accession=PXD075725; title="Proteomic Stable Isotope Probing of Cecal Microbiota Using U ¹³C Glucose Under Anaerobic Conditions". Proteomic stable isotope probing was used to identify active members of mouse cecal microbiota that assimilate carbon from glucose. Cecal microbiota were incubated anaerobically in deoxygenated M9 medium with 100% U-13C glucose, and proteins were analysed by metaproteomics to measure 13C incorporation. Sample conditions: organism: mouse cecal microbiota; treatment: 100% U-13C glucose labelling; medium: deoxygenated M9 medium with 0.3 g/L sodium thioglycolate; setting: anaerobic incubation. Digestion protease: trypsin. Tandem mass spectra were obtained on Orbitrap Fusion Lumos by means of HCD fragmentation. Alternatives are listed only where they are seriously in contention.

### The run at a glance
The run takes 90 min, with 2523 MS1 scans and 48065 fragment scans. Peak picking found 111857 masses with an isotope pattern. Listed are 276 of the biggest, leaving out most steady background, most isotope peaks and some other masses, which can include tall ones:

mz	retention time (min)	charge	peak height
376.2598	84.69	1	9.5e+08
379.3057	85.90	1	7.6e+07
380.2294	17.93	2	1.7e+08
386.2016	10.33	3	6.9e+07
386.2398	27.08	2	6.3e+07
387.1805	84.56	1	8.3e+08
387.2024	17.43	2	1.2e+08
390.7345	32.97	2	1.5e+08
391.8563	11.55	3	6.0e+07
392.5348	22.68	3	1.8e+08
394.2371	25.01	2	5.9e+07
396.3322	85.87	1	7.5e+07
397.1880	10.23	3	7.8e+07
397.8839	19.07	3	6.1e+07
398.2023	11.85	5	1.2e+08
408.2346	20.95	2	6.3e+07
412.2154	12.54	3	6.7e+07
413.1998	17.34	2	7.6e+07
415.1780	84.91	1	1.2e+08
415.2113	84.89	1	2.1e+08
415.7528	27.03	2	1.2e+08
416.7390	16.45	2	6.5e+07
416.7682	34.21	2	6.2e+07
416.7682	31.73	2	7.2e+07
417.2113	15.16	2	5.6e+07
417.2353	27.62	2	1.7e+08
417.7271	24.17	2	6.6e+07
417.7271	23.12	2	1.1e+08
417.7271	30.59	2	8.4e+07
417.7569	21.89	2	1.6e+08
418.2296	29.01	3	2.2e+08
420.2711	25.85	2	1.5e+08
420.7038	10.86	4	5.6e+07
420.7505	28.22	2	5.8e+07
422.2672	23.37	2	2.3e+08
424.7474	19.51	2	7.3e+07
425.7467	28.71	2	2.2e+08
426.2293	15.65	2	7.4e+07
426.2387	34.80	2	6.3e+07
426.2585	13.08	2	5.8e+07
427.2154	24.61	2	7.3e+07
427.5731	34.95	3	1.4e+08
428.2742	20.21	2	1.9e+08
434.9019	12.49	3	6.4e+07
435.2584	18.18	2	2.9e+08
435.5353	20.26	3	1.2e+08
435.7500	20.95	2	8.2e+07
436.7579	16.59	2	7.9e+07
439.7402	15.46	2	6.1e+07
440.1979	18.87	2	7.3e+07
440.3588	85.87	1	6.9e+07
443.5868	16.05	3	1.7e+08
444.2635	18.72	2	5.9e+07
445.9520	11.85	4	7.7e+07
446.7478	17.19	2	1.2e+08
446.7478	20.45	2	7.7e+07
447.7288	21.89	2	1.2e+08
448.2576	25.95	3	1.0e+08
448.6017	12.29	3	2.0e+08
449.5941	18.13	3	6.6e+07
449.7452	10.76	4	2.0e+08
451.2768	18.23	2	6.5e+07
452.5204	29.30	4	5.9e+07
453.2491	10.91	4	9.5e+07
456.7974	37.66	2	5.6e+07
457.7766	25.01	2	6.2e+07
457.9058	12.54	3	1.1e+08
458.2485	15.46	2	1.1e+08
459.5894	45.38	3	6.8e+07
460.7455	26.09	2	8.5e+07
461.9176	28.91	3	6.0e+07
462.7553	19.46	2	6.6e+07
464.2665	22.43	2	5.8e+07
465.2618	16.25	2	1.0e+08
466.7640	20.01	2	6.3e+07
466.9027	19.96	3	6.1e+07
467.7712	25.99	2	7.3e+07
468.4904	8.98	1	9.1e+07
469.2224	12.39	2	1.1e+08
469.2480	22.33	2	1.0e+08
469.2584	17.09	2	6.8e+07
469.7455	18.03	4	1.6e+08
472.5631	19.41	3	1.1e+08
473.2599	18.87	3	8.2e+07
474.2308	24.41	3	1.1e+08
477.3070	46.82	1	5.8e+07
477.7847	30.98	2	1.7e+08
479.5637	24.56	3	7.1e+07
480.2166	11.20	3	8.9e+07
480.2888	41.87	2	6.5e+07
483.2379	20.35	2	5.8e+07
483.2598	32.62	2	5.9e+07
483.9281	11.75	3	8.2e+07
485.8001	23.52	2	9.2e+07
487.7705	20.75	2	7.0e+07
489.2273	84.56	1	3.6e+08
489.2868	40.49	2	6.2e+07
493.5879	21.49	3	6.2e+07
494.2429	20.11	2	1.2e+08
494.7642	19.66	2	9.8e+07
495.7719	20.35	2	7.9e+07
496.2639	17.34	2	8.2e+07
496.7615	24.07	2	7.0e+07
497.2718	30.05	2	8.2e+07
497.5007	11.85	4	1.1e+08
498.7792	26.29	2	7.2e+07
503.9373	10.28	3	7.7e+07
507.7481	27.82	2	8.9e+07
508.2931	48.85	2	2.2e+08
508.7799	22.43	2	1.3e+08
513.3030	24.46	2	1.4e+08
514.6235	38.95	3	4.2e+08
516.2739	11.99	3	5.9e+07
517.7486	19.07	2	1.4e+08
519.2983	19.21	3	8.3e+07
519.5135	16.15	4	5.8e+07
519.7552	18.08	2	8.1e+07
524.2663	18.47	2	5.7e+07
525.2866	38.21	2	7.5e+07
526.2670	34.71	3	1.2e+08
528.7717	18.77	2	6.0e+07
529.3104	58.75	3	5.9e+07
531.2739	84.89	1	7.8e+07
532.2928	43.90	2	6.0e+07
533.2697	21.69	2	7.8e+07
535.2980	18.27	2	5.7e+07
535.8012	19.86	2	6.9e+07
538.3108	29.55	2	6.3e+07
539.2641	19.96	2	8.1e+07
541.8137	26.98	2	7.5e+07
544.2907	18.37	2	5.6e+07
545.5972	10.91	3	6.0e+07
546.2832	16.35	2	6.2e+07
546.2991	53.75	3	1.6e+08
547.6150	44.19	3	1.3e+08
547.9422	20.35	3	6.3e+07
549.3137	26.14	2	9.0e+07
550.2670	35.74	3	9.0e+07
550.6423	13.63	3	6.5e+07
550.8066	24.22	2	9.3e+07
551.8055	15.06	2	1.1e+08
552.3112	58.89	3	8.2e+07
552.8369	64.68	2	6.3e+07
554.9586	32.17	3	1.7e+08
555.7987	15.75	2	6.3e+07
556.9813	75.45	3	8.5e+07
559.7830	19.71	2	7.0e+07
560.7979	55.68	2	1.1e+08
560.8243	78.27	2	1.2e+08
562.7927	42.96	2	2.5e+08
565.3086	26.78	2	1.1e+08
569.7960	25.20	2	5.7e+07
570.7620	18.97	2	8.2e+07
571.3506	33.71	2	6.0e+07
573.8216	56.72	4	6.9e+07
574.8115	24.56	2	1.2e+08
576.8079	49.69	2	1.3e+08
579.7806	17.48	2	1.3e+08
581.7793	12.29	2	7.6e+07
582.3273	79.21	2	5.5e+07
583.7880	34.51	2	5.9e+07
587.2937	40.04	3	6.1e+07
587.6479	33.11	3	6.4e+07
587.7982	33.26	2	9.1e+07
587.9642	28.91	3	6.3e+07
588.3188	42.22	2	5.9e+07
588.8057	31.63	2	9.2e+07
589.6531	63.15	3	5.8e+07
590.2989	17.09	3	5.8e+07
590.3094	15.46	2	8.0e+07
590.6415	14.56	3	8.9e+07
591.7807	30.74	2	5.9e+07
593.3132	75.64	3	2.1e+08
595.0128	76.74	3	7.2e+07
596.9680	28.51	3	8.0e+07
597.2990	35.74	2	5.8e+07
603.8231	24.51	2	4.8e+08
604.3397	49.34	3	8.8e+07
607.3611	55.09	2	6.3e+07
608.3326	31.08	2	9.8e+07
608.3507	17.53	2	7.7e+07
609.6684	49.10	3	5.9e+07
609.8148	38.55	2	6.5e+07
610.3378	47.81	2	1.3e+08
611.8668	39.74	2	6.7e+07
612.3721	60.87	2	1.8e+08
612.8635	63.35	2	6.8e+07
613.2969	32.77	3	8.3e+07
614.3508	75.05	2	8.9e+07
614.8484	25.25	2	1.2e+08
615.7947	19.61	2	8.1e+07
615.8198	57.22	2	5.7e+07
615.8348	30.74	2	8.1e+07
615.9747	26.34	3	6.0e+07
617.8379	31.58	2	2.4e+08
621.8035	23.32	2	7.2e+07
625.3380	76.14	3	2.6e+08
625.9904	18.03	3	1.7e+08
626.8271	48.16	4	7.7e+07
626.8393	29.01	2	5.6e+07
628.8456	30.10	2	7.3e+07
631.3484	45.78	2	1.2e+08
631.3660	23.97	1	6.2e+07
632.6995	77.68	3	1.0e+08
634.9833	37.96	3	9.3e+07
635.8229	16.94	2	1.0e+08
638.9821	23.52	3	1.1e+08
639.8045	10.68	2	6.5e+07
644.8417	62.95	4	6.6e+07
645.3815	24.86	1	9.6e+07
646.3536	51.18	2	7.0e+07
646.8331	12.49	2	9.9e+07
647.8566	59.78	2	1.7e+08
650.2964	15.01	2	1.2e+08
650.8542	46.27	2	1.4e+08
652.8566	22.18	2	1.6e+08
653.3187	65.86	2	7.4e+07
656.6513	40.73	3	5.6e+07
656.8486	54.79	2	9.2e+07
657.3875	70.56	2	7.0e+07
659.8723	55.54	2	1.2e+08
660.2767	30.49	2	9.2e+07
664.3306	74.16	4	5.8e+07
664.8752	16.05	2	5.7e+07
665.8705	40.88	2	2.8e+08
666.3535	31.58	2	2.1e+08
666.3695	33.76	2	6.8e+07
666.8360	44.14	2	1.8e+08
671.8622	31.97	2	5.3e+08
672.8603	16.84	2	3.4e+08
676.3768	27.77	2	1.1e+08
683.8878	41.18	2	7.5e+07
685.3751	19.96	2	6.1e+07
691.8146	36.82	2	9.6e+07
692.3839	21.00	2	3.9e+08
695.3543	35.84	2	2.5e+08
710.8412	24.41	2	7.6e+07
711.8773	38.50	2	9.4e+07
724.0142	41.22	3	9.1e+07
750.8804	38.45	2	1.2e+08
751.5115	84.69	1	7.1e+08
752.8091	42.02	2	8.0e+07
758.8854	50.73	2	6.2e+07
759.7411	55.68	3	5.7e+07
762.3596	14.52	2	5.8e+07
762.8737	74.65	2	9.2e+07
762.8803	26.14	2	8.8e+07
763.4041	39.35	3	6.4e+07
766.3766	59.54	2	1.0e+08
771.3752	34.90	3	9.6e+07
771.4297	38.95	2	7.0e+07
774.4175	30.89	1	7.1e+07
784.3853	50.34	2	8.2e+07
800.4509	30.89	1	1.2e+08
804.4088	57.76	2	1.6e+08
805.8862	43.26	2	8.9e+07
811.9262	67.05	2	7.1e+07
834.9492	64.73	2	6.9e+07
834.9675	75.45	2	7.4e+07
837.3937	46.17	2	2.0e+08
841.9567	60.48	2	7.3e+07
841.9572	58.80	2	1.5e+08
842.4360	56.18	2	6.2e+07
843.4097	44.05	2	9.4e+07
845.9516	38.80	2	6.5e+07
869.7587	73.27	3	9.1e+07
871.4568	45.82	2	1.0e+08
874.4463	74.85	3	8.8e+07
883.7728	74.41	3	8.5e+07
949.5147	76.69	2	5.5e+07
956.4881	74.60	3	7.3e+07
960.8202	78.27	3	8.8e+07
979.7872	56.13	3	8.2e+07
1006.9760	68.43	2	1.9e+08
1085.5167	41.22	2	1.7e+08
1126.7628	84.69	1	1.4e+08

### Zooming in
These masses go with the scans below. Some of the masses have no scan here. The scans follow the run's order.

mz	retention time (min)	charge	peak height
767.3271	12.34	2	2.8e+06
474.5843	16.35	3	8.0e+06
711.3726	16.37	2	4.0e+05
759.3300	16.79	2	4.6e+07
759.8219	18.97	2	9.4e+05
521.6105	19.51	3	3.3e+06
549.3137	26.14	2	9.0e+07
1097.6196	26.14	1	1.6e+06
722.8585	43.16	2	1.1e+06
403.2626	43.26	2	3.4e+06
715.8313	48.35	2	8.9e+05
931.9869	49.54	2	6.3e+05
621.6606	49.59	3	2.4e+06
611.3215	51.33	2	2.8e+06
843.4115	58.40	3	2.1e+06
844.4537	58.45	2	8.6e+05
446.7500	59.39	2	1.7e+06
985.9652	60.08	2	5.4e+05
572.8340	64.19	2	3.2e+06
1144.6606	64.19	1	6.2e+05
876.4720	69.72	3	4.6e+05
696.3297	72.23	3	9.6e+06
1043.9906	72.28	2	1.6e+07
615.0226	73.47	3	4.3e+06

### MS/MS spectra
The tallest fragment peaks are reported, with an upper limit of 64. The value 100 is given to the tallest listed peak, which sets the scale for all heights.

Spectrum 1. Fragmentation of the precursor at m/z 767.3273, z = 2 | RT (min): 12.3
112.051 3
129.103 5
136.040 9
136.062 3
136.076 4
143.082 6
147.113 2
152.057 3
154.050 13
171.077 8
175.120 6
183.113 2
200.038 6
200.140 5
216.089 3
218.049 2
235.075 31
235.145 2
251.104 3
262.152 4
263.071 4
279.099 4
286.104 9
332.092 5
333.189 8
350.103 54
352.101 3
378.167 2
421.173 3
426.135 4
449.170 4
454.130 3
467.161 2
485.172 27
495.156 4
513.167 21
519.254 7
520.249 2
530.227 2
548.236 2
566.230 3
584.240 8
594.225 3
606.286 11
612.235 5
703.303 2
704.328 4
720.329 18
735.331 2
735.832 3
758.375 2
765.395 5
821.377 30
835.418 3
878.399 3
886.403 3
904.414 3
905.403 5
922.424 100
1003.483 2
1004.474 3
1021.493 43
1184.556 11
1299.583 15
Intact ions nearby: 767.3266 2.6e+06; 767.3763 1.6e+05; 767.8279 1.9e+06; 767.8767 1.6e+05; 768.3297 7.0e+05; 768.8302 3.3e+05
Fragment matches: 175.120 y1, 262.152 y2, 333.189 y3, 519.254 y5, 606.286 y6, 720.329 y7, 821.377 y8, 922.424 y9, 1021.493 y10, 1184.556 y11, 1299.583 y12, 235.075 b2, 350.103 b3, 513.167 b4, 612.235 b5, 703.303 y7-NH3, 904.414 y9-H2O, 905.403 y9-NH3, 1003.483 y10-H2O, 1004.474 y10-NH3, 171.077 b2-CH4SO, 286.104 b3-CH4SO, 332.092 b3-H2O, 449.170 b4-CH4SO, 495.156 b4-H2O, 548.236 b5-CH4SO, 594.225 b5-H2O, 485.172 a4, 584.240 a5, 735.331 precursor-CH4SO 2+, 251.104 internal-DY-CO, 263.071 internal-M[+15.9949]D, 279.099 internal-DY, 378.167 internal-DYV, 426.135 internal-M[+15.9949]DY, 136.076 immonium Y, 735.832 precursor-CH4SO 2+ isotope
Top candidate: SM[+15.9949]DYVTTNSGEASR - 99%

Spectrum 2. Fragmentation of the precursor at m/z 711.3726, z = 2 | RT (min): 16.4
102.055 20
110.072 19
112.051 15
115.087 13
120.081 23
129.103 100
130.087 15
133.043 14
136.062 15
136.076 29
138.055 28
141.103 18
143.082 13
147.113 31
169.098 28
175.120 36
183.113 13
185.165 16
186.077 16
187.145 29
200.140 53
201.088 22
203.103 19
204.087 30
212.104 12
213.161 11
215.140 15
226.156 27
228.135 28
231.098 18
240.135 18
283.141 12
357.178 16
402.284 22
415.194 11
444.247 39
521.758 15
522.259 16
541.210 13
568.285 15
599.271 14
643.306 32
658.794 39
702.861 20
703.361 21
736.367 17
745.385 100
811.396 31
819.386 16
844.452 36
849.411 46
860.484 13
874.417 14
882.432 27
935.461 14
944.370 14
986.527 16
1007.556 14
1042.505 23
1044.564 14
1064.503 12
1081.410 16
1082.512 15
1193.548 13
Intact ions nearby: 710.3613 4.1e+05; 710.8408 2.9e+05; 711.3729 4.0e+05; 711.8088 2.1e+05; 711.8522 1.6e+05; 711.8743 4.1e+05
Fragment matches: 175.120 y1, 402.284 y3, 860.484 y7, 1007.556 y8, 415.194 b4, 169.098 b2-NH3, 283.141 b3-NH3, 702.861 precursor-NH3 2+, 102.055 immonium E, 120.081 immonium F, 703.361 precursor-NH3 2+ isotope
Top candidate: KGNDFEITDKVR - 90%

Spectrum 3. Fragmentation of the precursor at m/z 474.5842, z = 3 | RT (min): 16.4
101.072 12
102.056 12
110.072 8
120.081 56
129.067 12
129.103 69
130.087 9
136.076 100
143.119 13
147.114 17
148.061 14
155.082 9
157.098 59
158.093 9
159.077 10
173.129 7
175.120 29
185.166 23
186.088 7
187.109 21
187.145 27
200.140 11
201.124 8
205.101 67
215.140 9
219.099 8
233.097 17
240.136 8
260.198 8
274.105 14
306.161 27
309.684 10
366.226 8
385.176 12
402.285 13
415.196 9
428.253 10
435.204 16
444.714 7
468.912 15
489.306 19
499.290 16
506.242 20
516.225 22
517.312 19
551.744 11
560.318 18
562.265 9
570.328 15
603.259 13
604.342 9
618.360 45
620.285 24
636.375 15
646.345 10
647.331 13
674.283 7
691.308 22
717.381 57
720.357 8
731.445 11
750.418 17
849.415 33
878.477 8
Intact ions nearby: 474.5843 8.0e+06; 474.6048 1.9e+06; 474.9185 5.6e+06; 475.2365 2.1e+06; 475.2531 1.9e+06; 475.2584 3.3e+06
Same neutral mass as scan 2, in a different charge state and at about the same time. Recurring here: that scan's b4, y1 and y3.
Fragment matches: 175.120 y1, 402.285 y3, 517.312 y4, 618.360 y5, 309.684 y5 2+, 731.445 y6, 366.226 y6 2+, 647.331 y11 2+, 415.196 b4, 562.265 b5, 691.308 b6, 158.093 y1-NH3, 674.283 b6-NH3, 444.714 b8-NH3 2+, 468.912 precursor-NH3 3+, 102.056 immonium E, 120.081 immonium F
Top candidate: KGNDFEITDKVR - 99%

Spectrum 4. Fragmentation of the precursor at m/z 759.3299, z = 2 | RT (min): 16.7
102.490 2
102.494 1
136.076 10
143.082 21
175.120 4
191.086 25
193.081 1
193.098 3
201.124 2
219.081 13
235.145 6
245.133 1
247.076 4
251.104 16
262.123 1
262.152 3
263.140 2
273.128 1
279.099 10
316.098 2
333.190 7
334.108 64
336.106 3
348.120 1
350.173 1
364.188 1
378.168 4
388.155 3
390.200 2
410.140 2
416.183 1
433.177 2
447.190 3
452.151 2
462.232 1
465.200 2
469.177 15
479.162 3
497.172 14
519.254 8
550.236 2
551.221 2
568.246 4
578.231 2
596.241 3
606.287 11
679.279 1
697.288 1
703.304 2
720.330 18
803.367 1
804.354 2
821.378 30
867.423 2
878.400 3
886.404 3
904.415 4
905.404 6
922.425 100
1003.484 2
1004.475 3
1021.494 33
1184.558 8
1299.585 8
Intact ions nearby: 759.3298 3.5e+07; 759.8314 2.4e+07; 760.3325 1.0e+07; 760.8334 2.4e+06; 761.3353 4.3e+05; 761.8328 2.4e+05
Relative to scan 1, the neutral mass is about 15.99 Da lighter. Shared peaks include scan 1's y5, y6, y7, y8, y9, y10, y11 and y12. Moved by the same mass: scan 1's b2 to 219.081, b3 to 334.108, b4 to 497.172, b5 to 596.241.
Fragment matches: 175.120 y1, 262.152 y2, 333.190 y3, 462.232 y4, 519.254 y5, 606.287 y6, 720.330 y7, 821.378 y8, 922.425 y9, 1021.494 y10, 1184.558 y11, 1299.585 y12, 219.081 b2, 334.108 b3, 497.172 b4, 596.241 b5, 697.288 b6, 703.304 y7-NH3, 803.367 y8-H2O, 804.354 y8-NH3, 904.415 y9-H2O, 905.404 y9-NH3, 1003.484 y10-H2O, 1004.475 y10-NH3, 316.098 b3-H2O, 479.162 b4-H2O, 578.231 b5-H2O, 679.279 b6-H2O, 191.086 a2, 469.177 a4, 568.246 a5, 201.124 internal-VT, 235.145 internal-YV-CO, 247.076 internal-MD, 251.104 internal-DY-CO, 263.140 internal-YV, 279.099 internal-DY, 364.188 internal-YVT, 378.168 internal-DYV, 410.140 internal-MDY, 136.076 immonium Y
Top candidate: SMDYVTTNSGEASR - 99%

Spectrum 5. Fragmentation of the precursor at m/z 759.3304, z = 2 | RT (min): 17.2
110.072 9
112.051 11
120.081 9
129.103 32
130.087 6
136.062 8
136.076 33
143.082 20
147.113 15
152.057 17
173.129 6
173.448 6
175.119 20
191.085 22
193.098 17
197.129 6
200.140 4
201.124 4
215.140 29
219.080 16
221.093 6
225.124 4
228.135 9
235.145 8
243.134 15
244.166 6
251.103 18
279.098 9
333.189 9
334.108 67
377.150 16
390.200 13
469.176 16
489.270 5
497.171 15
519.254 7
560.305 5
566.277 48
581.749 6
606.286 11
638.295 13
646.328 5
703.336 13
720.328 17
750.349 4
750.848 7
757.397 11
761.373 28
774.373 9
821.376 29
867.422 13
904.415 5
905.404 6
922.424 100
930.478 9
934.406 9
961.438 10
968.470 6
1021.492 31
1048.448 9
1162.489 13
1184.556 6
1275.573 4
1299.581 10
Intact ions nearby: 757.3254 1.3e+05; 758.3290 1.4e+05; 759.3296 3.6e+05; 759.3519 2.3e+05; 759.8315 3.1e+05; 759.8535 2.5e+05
The same precursor as scan 4 and at about the same time. Shared peaks include scan 4's y5, y6, y7, y8, y9, y10, y11 and y12.
Fragment matches: 175.119 y1, 333.189 y3, 519.254 y5, 606.286 y6, 720.328 y7, 821.376 y8, 922.424 y9, 1021.492 y10, 1184.556 y11, 1299.581 y12, 219.080 b2, 334.108 b3, 497.171 b4, 904.415 y9-H2O, 905.404 y9-NH3, 191.085 a2, 469.176 a4, 173.129 internal-VT-CO, 201.124 internal-VT, 251.103 internal-DY-CO, 279.098 internal-DY, 136.076 immonium Y
Top candidate: SMDYVTTNSGEASR - 99%
Probably mixed in: EIINNC[+57.0215]AHPMYR [z=2] - 243.134 b2, 566.277 y4, 703.336 y5, 774.373 y6, 934.406 y7, 1048.448 y8, 1162.489 y9, 1275.573 y10

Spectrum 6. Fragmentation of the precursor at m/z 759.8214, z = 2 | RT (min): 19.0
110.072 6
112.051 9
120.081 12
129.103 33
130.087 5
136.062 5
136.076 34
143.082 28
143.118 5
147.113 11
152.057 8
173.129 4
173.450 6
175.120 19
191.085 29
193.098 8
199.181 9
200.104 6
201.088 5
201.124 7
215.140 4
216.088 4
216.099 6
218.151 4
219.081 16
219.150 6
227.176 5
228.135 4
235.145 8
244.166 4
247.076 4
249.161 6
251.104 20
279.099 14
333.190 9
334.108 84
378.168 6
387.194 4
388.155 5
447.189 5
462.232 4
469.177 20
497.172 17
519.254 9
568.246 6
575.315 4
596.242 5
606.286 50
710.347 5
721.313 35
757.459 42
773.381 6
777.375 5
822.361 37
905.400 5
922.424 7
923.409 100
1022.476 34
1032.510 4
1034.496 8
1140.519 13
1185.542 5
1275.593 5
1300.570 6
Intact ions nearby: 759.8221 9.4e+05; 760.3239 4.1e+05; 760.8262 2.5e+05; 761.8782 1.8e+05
Against scan 5, the neutral mass is about 0.98 Da heavier. The peaks in common include scan 5's b2, b3, b4, y1, y3, y5 and y6. Shifted by that mass: scan 5's y7 to 721.313, y8 to 822.361, y9 to 923.409, y10 to 1022.476, y11 to 1185.542.
Fragment matches: 175.120 y1, 333.190 y3, 462.232 y4, 519.254 y5, 606.286 y6, 721.313 y7, 822.361 y8, 923.409 y9, 1022.476 y10, 1185.542 y11, 1300.570 y12, 219.081 b2, 334.108 b3, 497.172 b4, 596.242 b5, 905.400 y9-H2O, 191.085 a2, 469.177 a4, 568.246 a5, 173.129 internal-VT-CO, 201.088 internal-EA, 201.124 internal-VT, 247.076 internal-MD, 251.104 internal-DY-CO, 279.099 internal-DY, 378.168 internal-DYV, 136.076 immonium Y
Top candidate: SMDYVTTN[+0.9840]SGEASR - 99%

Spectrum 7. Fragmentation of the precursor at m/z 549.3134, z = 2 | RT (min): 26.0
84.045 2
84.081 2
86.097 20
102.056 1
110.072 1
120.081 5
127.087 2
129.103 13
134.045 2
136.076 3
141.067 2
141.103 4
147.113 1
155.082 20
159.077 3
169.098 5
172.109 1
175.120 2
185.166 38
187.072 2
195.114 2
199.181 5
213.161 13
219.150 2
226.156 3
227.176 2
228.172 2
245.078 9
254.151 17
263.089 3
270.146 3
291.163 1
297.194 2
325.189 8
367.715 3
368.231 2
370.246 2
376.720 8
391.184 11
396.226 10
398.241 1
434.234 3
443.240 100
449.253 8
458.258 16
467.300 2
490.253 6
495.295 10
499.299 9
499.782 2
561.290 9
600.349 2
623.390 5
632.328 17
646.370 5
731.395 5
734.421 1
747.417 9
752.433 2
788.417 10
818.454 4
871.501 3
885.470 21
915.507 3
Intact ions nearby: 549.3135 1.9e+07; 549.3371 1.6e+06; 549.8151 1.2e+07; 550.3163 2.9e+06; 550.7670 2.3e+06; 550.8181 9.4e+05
Fragment matches: 134.045 y1, 263.089 y2, 391.184 y3, 490.253 y4, 561.290 y5, 632.328 y6, 731.395 y7, 788.417 y8, 885.470 y9, 443.240 y9 2+, 499.782 y10 2+, 213.161 b2, 245.078 y2-H2O, 434.234 y9-H2O 2+, 185.166 a2, 127.087 internal-PG-CO, 155.082 internal-PG, 228.172 internal-VK, 254.151 internal-PGV, 325.189 internal-PGVA, 370.246 internal-AAVK, 396.226 internal-PGVAA, 495.295 internal-PGVAAV, 84.045 immonium E-H2O, 84.081 immonium K-NH3, 86.097 immonium L/I, 102.056 immonium E
Top candidate: VLPGVAAVKED - 99%

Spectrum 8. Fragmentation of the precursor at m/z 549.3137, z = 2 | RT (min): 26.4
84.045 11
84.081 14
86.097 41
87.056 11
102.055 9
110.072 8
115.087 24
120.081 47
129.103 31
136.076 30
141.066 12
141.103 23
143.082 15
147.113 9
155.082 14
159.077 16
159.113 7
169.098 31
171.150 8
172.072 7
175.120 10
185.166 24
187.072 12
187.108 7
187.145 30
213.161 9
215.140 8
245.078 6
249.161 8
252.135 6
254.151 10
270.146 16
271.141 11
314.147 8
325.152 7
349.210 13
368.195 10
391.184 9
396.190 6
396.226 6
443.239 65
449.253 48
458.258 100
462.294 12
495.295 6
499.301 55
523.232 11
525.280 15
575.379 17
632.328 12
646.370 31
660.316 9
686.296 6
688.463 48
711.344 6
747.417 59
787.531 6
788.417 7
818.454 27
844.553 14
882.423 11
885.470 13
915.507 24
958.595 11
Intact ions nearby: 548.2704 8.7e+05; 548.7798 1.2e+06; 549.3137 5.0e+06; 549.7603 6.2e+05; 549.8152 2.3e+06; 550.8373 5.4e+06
Same precursor as scan 7 and at about the same time. Recurring here: that scan's b2, y3, y6, y8, y9 and y9 2+.
Fragment matches: 391.184 y3, 632.328 y6, 788.417 y8, 885.470 y9, 443.239 y9 2+, 213.161 b2, 245.078 y2-H2O, 185.166 a2, 84.045 immonium E-H2O, 84.081 immonium K-NH3, 86.097 immonium L/I, 102.055 immonium E
Top candidate: VLPGVAAVKED - 90%

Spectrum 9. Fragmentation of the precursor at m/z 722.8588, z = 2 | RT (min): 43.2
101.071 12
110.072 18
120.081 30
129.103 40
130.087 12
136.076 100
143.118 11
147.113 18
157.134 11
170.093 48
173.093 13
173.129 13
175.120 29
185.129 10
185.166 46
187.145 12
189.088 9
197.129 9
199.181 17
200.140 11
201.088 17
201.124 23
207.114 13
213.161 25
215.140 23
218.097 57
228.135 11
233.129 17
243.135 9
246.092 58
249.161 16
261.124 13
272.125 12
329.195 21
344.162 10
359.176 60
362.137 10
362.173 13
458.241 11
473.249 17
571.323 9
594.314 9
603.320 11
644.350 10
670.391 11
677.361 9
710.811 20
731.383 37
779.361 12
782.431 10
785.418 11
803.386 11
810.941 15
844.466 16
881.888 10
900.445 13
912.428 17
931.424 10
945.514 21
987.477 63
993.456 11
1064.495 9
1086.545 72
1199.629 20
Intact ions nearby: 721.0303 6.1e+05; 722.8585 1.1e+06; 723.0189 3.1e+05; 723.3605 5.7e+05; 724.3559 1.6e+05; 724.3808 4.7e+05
Fragment matches: 175.120 y1, 329.195 y3, 571.323 y5, 670.391 y6, 785.418 y7, 900.445 y8, 1086.545 y10, 1199.629 y11, 246.092 b2, 359.176 b3, 458.241 b4, 987.477 b9, 218.097 a2
Top candidate: NMIVSDDVIEGPR - 99%

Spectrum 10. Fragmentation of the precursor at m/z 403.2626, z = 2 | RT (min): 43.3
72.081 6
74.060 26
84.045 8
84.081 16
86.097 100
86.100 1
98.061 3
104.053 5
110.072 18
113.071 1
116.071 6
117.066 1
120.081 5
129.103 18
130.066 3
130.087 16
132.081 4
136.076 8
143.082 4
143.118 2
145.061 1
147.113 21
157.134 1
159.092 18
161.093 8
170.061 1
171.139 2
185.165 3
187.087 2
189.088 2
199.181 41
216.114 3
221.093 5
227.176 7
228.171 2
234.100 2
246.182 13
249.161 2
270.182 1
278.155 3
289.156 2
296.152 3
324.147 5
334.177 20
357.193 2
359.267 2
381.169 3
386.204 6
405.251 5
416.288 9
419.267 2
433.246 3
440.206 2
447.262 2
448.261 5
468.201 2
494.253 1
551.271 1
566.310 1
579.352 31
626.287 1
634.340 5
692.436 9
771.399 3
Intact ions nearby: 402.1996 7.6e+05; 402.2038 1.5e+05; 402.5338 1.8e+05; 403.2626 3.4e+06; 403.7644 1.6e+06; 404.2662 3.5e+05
Fragment matches: 147.113 y1, 246.182 y2, 359.267 y3, 416.288 y4, 579.352 y5, 692.436 y6, 227.176 b2, 447.262 b4, 129.103 y1-H2O, 130.087 y1-NH3, 228.171 y2-H2O, 199.181 a2, 419.267 a4, 221.093 internal-YG, 270.182 internal-GLV, 334.177 internal-LYG, 433.246 internal-YGLV, 72.081 immonium V, 84.081 immonium K-NH3, 86.097 immonium L/I, 136.076 immonium Y
Top candidate: LLYGLVK - 99%

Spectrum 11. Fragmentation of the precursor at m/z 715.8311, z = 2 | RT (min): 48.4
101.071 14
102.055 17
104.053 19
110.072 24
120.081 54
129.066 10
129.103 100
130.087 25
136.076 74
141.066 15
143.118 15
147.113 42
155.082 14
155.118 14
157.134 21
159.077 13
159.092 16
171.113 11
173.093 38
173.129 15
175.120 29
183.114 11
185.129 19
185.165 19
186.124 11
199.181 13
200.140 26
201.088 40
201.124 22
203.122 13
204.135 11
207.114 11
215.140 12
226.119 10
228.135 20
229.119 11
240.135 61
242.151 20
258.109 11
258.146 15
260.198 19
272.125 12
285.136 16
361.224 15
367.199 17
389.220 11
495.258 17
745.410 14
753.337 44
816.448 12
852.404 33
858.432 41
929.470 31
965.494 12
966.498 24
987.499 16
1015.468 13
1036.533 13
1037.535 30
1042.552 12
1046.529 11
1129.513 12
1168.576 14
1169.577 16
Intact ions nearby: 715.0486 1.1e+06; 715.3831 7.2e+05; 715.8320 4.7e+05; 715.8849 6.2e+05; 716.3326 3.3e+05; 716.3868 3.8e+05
Fragment matches: 175.120 y1, 753.337 y6, 852.404 y7, 1015.468 y8, 1129.513 y9, 171.113 b2, 143.118 a2, 104.053 immonium M, 120.081 immonium F, 136.076 immonium Y
Top candidate: LGMNYVSC[+57.0215]SPFR - 99%
Probably mixed in: IAGFIAPQLSEER [z=2] - 185.129 b2, 242.151 b3, 389.220 b4, 858.432 y7, 929.470 y8, 1042.552 y9

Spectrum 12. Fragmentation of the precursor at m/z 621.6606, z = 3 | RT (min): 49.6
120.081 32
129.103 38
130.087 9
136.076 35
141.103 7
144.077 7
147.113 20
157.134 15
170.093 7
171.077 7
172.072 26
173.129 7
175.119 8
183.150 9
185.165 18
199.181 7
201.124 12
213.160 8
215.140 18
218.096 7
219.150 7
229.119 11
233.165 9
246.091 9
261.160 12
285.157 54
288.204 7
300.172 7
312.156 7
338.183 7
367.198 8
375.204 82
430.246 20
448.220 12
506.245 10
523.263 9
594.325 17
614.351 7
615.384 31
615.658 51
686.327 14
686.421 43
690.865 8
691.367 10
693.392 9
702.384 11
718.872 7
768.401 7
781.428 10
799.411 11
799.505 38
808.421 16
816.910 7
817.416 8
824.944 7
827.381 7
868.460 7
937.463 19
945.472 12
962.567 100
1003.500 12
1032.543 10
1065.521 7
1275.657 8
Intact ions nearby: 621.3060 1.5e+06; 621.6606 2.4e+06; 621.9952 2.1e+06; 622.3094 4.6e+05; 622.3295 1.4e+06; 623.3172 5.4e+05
Fragment matches: 147.113 y1, 594.325 y5, 693.392 y6, 808.421 y7, 937.463 y8, 1065.521 y9, 1275.657 y11, 702.384 y12 2+, 129.103 y1-H2O, 130.087 y1-NH3, 312.156 b3-NH3, 781.428 b7-NH3, 615.658 precursor-H2O 3+, 285.157 internal-NAV, 448.220 internal-VYNA, 136.076 immonium Y
Top candidate: QSLMKPIQEDVYNAVK - 99%

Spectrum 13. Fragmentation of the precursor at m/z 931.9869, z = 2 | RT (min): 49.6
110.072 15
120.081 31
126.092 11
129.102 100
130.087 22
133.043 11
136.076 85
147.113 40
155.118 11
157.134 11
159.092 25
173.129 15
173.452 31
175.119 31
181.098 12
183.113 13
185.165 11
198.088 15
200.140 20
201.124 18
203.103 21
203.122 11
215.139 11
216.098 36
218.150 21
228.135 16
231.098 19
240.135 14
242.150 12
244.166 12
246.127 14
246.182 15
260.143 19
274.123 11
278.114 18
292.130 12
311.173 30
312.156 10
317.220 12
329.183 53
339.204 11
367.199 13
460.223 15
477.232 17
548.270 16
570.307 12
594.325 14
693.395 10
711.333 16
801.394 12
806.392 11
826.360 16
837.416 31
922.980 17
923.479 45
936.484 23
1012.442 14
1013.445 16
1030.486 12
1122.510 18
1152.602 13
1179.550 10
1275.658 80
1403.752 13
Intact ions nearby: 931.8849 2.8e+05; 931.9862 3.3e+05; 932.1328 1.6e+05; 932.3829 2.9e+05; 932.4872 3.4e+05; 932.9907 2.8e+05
The same neutral mass as scan 12, in a different charge state and at about the same time. Recurring here: that scan's y1, y5, y6 and y11.
Fragment matches: 147.113 y1, 246.182 y2, 317.220 y3, 594.325 y5, 693.395 y6, 1275.658 y11, 1403.752 y12, 216.098 b2, 329.183 b3, 460.223 b4, 129.102 y1-H2O, 130.087 y1-NH3, 198.088 b2-H2O, 311.173 b3-H2O, 312.156 b3-NH3, 570.307 b5-H2O, 922.980 precursor-H2O 2+, 923.479 precursor-NH3 2+, 339.204 internal-PIQ, 136.076 immonium Y
Top candidate: QSLMKPIQEDVYNAVK - 99%

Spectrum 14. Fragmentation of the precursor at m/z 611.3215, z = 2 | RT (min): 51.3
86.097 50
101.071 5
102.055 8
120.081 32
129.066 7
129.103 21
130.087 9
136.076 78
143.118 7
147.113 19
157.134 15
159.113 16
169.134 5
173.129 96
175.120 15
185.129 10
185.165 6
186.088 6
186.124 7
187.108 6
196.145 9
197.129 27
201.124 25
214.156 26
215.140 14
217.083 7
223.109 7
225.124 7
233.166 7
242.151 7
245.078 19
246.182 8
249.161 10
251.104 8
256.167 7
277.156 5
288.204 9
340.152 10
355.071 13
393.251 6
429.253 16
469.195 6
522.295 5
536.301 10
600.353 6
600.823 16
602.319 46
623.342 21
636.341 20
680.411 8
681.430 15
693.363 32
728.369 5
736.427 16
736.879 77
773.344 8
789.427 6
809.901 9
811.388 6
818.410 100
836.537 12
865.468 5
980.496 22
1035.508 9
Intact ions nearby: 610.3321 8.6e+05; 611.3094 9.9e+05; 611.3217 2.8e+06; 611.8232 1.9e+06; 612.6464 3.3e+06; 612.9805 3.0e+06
Fragment matches: 147.113 y1, 246.182 y2, 393.251 y3, 522.295 y4, 623.342 y5, 736.427 y6, 865.468 y7, 980.496 y8, 242.151 b2, 129.103 y1-H2O, 130.087 y1-NH3, 225.124 b2-NH3, 340.152 b3-NH3, 469.195 b4-NH3, 811.388 b7-H2O, 101.071 a1, 214.156 a2, 602.319 precursor-H2O 2+, 86.097 immonium L/I, 102.055 immonium E, 120.081 immonium F
Top candidate: QIDELTEFVK - 99%

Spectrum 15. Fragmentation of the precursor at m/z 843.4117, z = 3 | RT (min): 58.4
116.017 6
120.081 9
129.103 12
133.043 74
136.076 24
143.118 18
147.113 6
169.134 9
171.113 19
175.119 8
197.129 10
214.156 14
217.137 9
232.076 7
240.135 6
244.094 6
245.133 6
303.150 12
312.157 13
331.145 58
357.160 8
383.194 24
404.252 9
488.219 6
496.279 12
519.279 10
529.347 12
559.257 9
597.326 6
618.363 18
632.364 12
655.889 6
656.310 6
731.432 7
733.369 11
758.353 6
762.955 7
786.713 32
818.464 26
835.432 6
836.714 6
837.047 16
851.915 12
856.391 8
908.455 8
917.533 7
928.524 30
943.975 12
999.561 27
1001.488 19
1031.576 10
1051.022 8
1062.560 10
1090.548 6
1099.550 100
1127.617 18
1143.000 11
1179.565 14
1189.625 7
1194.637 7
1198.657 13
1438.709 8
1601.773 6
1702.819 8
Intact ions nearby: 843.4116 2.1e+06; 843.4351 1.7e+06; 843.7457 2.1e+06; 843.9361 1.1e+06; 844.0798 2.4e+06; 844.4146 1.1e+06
Fragment matches: 147.113 y1, 404.252 y3, 519.279 y4, 632.364 y5, 731.432 y6, 818.464 y7, 917.533 y8, 1031.576 y9, 1194.637 y10, 1438.709 y12, 1601.773 y13, 1702.819 y14, 851.915 y14 2+, 908.455 y15 2+, 943.975 y16 2+, 1001.488 y17 2+, 1051.022 y18 2+, 1099.550 y19 2+, 733.369 y19 3+, 1179.565 y20 2+, 786.713 y20 3+, 171.113 b2, 331.145 b3, 129.103 y1-H2O, 1090.548 y19-H2O 2+, 143.118 a2, 303.150 a3, 169.134 internal-PV-CO, 197.129 internal-PV, 232.076 internal-AC[+57.0215], 312.157 internal-PVD, 357.160 internal-C[+57.0215]PV, 383.194 internal-PVDA, 496.279 internal-PVDAI, 597.326 internal-PVDAIT, 133.043 immonium C(cam), 136.076 immonium Y
Top candidate: VAC[+57.0215]PVDAITYDEYNVSVIDKEK - 99%

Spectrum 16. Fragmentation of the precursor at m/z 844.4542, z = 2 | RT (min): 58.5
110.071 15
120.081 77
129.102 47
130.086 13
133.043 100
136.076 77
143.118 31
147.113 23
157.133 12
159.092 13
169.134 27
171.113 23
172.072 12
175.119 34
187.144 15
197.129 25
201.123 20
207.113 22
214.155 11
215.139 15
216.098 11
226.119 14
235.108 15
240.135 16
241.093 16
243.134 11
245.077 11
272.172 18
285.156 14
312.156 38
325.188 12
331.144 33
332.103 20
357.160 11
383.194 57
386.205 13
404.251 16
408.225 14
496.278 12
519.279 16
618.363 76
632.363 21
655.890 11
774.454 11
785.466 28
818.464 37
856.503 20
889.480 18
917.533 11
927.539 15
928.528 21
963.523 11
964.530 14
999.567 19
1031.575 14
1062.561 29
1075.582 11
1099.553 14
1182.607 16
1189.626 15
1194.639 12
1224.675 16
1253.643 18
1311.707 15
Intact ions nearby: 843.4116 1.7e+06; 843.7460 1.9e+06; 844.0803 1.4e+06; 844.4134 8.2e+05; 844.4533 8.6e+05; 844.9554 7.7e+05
Fragment matches: 147.113 y1, 408.225 y3, 618.363 y5, 774.454 y7, 889.480 y8, 1075.582 y10, 1189.626 y11, 215.139 b2, 386.205 b4, 129.102 y1-H2O, 130.086 y1-NH3, 197.129 b2-H2O, 312.156 b3-NH3, 187.144 a2, 285.156 internal-NGL, 325.188 internal-PLN, 120.081 immonium F
Top candidate: LTNGLNSVDGVPLNFK - 99%
Probably mixed in: VAC[+57.0215]PVDAITYDEYNVSVIDKEK [z=3] - 171.113 b2, 331.144 b3, 404.251 y3, 519.279 y4, 632.363 y5, 818.464 y7, 917.533 y8, 1031.575 y9, 1194.639 y10

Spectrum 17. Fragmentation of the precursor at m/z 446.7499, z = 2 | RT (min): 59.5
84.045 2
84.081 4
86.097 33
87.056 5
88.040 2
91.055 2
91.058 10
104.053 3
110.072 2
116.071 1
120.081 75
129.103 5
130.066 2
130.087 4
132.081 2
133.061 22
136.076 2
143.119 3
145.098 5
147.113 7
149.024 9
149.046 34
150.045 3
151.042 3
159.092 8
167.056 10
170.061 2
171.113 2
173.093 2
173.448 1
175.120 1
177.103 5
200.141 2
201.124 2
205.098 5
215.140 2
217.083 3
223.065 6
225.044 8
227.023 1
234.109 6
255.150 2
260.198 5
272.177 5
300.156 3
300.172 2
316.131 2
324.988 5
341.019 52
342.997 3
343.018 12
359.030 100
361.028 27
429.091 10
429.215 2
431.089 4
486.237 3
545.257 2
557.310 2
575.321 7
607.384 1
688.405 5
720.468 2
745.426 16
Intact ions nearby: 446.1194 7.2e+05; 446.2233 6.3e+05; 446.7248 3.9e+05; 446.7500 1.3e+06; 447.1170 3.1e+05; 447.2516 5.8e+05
Fragment matches: 147.113 y1, 260.198 y2, 575.321 y4, 688.405 y5, 745.426 y6, 205.098 b2, 129.103 y1-H2O, 130.087 y1-NH3, 557.310 y4-H2O, 300.172 b3-H2O, 429.215 b4-H2O, 177.103 a2, 300.156 internal-GIE, 486.237 internal-GIEW, 84.045 immonium E-H2O, 84.081 immonium K-NH3, 86.097 immonium L/I, 120.081 immonium F, 159.092 immonium W
Top candidate: FGIEWLK - 80%

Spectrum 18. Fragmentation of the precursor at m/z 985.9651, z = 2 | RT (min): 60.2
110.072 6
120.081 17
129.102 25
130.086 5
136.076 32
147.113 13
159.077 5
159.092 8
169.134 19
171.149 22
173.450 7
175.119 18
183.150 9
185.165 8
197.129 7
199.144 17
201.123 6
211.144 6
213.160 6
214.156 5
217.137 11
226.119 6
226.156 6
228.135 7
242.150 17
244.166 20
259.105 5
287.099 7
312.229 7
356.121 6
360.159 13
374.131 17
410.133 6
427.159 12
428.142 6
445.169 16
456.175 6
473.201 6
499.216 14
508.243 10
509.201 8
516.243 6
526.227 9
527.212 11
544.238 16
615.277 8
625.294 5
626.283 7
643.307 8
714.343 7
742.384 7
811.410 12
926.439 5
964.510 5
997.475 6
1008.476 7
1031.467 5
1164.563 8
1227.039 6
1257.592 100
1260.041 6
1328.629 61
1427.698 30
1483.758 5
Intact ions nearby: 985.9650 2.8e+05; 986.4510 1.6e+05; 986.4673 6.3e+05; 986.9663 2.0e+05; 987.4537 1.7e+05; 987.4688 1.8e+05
Fragment matches: 508.243 y5, 926.439 y8, 997.475 y9, 1257.592 y11, 1328.629 y12, 1427.698 y13, 159.077 b2, 445.169 b5, 544.238 b6, 643.307 b7, 714.343 b8, 427.159 b5-H2O, 428.142 b5-NH3, 526.227 b6-H2O, 527.212 b6-NH3, 625.294 b7-H2O, 626.283 b7-NH3, 516.243 a6, 171.149 internal-VV-CO, 199.144 internal-VV, 259.105 internal-SGN, 287.099 internal-GND, 374.131 internal-SGND, 120.081 immonium F, 136.076 immonium Y
Top candidate: ASGNDVVAPYADRFPGSTF - 99%

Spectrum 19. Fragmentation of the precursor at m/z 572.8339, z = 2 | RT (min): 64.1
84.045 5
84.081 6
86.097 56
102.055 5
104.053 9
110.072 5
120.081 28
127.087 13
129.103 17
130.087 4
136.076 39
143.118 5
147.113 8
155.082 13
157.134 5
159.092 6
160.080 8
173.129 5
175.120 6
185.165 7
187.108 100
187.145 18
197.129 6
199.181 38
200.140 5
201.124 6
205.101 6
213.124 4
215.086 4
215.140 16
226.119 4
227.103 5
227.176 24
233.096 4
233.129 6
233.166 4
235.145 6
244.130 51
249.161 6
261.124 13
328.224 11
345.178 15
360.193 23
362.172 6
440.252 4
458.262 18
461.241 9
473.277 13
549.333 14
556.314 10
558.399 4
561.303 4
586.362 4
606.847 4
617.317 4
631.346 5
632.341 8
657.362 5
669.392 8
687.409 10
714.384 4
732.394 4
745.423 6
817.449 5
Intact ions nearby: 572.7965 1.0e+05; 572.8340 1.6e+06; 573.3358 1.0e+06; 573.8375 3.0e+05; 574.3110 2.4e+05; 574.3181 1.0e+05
Fragment matches: 187.108 y2, 244.130 y3, 345.178 y4, 458.262 y5, 817.449 y8, 227.176 b2, 328.224 b3, 687.409 b6, 226.119 y3-H2O, 440.252 y5-H2O, 199.181 a2, 127.087 internal-GP-CO, 155.082 internal-GP, 187.145 internal-IT-CO, 197.129 internal-IT-H2O, 215.140 internal-IT, 233.129 internal-PY-CO, 261.124 internal-PY, 360.193 internal-PYV, 362.172 internal-TPY, 461.241 internal-TPYV, 473.277 internal-PYVL, 631.346 internal-PYVLTG, 86.097 immonium L/I, 136.076 immonium Y
Top candidate: IITPYVLTGPA - 99%

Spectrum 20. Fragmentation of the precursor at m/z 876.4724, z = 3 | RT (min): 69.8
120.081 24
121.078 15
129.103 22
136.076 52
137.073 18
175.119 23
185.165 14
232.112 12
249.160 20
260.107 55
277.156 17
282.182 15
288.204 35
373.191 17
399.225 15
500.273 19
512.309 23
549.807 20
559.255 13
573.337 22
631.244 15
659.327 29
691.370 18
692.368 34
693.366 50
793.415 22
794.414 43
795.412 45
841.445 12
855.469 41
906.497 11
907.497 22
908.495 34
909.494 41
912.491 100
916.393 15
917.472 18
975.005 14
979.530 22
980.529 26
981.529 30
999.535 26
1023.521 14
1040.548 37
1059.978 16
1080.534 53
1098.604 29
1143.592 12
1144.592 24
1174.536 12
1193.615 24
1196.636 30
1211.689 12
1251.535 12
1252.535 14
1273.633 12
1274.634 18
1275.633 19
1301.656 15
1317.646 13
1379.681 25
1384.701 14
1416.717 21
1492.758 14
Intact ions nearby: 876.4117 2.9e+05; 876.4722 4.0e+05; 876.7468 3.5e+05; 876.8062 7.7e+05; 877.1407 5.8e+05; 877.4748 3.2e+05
Fragment matches: 175.119 y1, 288.204 y2, 573.337 y5, 855.469 y8, 912.491 y9, 1040.548 y10, 1196.636 y12, 1416.717 y14, 999.535 b9, 500.273 b9 2+, 1098.604 b10, 549.807 b10 2+, 1211.689 b11, 1023.521 y10-NH3, 841.445 y17-H2O 2+, 981.529 b9-H2O, 399.225 internal-GLDL, 136.076 immonium Y
Top candidate: EVLKDETIAVIGYGVQGPGQGLDLR - 90%

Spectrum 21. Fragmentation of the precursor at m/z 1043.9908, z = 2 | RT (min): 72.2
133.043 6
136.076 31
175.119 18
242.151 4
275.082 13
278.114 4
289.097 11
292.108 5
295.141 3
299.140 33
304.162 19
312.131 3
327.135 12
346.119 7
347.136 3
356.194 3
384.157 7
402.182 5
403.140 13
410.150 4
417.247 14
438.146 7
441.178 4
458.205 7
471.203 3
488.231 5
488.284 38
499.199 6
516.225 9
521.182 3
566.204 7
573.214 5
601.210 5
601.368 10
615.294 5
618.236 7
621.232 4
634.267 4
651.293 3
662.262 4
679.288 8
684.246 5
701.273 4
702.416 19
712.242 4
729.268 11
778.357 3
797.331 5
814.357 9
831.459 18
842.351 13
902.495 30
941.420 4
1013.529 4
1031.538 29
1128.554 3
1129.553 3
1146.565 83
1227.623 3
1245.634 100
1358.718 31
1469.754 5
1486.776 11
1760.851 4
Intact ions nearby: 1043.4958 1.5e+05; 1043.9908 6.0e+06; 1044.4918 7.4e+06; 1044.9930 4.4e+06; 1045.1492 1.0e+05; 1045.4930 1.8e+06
Fragment matches: 175.119 y1, 304.162 y2, 417.247 y3, 488.284 y4, 601.368 y5, 702.416 y6, 831.459 y7, 902.495 y8, 1031.538 y9, 1146.565 y10, 1245.634 y11, 1358.718 y12, 1486.776 y13, 1760.851 y16, 327.135 b2, 384.157 b3, 441.178 b4, 601.210 b5, 729.268 b6, 842.351 b7, 941.420 b8, 1013.529 y9-H2O, 1128.554 y10-H2O, 1227.623 y11-H2O, 1469.754 y13-NH3, 712.242 b6-NH3, 299.140 a2, 573.214 a5, 701.273 a6, 814.357 a7, 242.151 internal-QI, 275.082 internal-GGC[+57.0215], 278.114 internal-YGG, 289.097 internal-C[+57.0215]Q, 346.119 internal-GC[+57.0215]Q, 402.182 internal-C[+57.0215]QI, 403.140 internal-GGC[+57.0215]Q, 438.146 internal-YGGC[+57.0215], 133.043 immonium C(cam), 136.076 immonium Y, 1129.553 y10-H2O isotope
Top candidate: YYGGC[+57.0215]QIVDEAETIAIER - 99%

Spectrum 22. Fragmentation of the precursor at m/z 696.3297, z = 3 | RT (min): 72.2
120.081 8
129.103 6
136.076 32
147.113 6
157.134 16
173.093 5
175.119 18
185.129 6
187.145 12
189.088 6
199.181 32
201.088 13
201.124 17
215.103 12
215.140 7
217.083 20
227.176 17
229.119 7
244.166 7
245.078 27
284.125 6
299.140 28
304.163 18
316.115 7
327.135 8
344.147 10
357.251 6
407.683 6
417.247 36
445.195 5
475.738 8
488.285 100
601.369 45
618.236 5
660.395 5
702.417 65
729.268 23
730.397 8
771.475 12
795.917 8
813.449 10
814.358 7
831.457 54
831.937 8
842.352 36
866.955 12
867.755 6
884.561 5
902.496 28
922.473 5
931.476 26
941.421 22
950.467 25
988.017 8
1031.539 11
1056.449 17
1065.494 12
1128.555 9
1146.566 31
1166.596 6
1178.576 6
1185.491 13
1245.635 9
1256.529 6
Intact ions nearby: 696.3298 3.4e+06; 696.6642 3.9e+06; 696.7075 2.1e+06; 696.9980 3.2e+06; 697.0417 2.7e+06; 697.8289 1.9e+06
The same neutral mass as scan 21, at another charge and at about the same time. Recurring here: that scan's y4, y5, y6, y7, y8, y9, y10 and y11.
Fragment matches: 175.119 y1, 304.163 y2, 417.247 y3, 488.285 y4, 601.369 y5, 702.417 y6, 831.457 y7, 902.496 y8, 1031.539 y9, 1146.566 y10, 1245.635 y11, 327.135 b2, 729.268 b6, 842.352 b7, 941.421 b8, 1056.449 b9, 1185.491 b10, 1256.529 b11, 813.449 y7-H2O, 1128.555 y10-H2O, 299.140 a2, 814.358 a7, 157.134 internal-IA-CO, 173.093 internal-EA-CO, 185.129 internal-IA, 187.145 internal-TI-CO, 201.088 internal-EA, 215.103 internal-VD, 215.140 internal-TI, 217.083 internal-DE-CO, 245.078 internal-DE, 316.115 internal-DEA, 344.147 internal-VDE, 136.076 immonium Y
Top candidate: YYGGC[+57.0215]QIVDEAETIAIER - 99%

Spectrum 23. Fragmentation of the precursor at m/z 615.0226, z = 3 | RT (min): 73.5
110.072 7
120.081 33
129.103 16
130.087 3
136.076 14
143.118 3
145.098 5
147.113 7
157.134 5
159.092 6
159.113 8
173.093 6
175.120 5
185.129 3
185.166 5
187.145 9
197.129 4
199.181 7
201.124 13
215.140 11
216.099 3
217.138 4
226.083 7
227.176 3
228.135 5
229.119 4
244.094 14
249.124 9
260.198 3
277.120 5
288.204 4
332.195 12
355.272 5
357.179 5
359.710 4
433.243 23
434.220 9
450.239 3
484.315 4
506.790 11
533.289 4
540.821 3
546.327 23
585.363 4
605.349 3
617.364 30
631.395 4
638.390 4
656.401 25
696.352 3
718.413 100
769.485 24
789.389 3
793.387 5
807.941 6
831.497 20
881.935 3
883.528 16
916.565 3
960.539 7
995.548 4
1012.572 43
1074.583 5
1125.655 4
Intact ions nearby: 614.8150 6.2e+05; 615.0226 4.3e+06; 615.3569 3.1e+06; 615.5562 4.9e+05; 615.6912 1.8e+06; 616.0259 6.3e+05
Fragment matches: 147.113 y1, 332.195 y3, 433.243 y4, 546.327 y5, 617.364 y6, 718.413 y7, 359.710 y7 2+, 831.497 y8, 960.539 y9, 1074.583 y10, 355.272 b3, 484.315 b4, 585.363 b5, 656.401 b6, 769.485 b7, 883.528 b8, 1012.572 b9, 506.790 b9 2+, 1125.655 b10, 129.103 y1-H2O, 130.087 y1-NH3, 638.390 b6-H2O, 995.548 b9-NH3, 145.098 internal-TA-CO, 157.134 internal-AI-CO, 173.093 internal-TA, 185.129 internal-AI, 187.145 internal-LT-CO, 197.129 internal-LT-H2O, 199.181 internal-II-CO, 215.140 internal-LT, 216.099 internal-NE-CO, 226.083 internal-NE-H2O, 227.176 internal-II, 228.135 internal-IN, 244.094 internal-NE, 357.179 internal-INE
Top candidate: KIIETAINELTAITGQK - 50%; else KLIETAINEITAITGQK - 50%
The I/L forms fit the peaks equally well.

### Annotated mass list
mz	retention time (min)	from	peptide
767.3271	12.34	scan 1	SM[+15.9949]DYVTTNSGEASR
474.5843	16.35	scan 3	KGNDFEITDKVR
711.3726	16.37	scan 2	KGNDFEITDKVR
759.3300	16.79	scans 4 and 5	SMDYVTTNSGEASR
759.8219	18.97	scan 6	SMDYVTTN[+0.9840]SGEASR
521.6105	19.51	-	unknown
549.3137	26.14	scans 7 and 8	VLPGVAAVKED
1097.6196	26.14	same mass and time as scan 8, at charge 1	VLPGVAAVKED
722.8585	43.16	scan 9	NMIVSDDVIEGPR
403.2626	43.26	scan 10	LLYGLVK
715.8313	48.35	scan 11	LGMNYVSC[+57.0215]SPFR
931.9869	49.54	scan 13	QSLMKPIQEDVYNAVK
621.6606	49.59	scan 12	QSLMKPIQEDVYNAVK
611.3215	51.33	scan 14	QIDELTEFVK
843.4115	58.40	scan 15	VAC[+57.0215]PVDAITYDEYNVSVIDKEK
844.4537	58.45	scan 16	LTNGLNSVDGVPLNFK
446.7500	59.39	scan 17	FGIEWLK (uncertain)
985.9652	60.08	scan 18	ASGNDVVAPYADRFPGSTF
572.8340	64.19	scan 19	IITPYVLTGPA
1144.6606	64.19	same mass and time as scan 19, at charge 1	IITPYVLTGPA
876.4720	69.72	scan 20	EVLKDETIAVIGYGVQGPGQGLDLR
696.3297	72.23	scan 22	YYGGC[+57.0215]QIVDEAETIAIER
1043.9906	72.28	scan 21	YYGGC[+57.0215]QIVDEAETIAIER
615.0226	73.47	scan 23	KIIETAINELTAITGQK (I or L uncertain)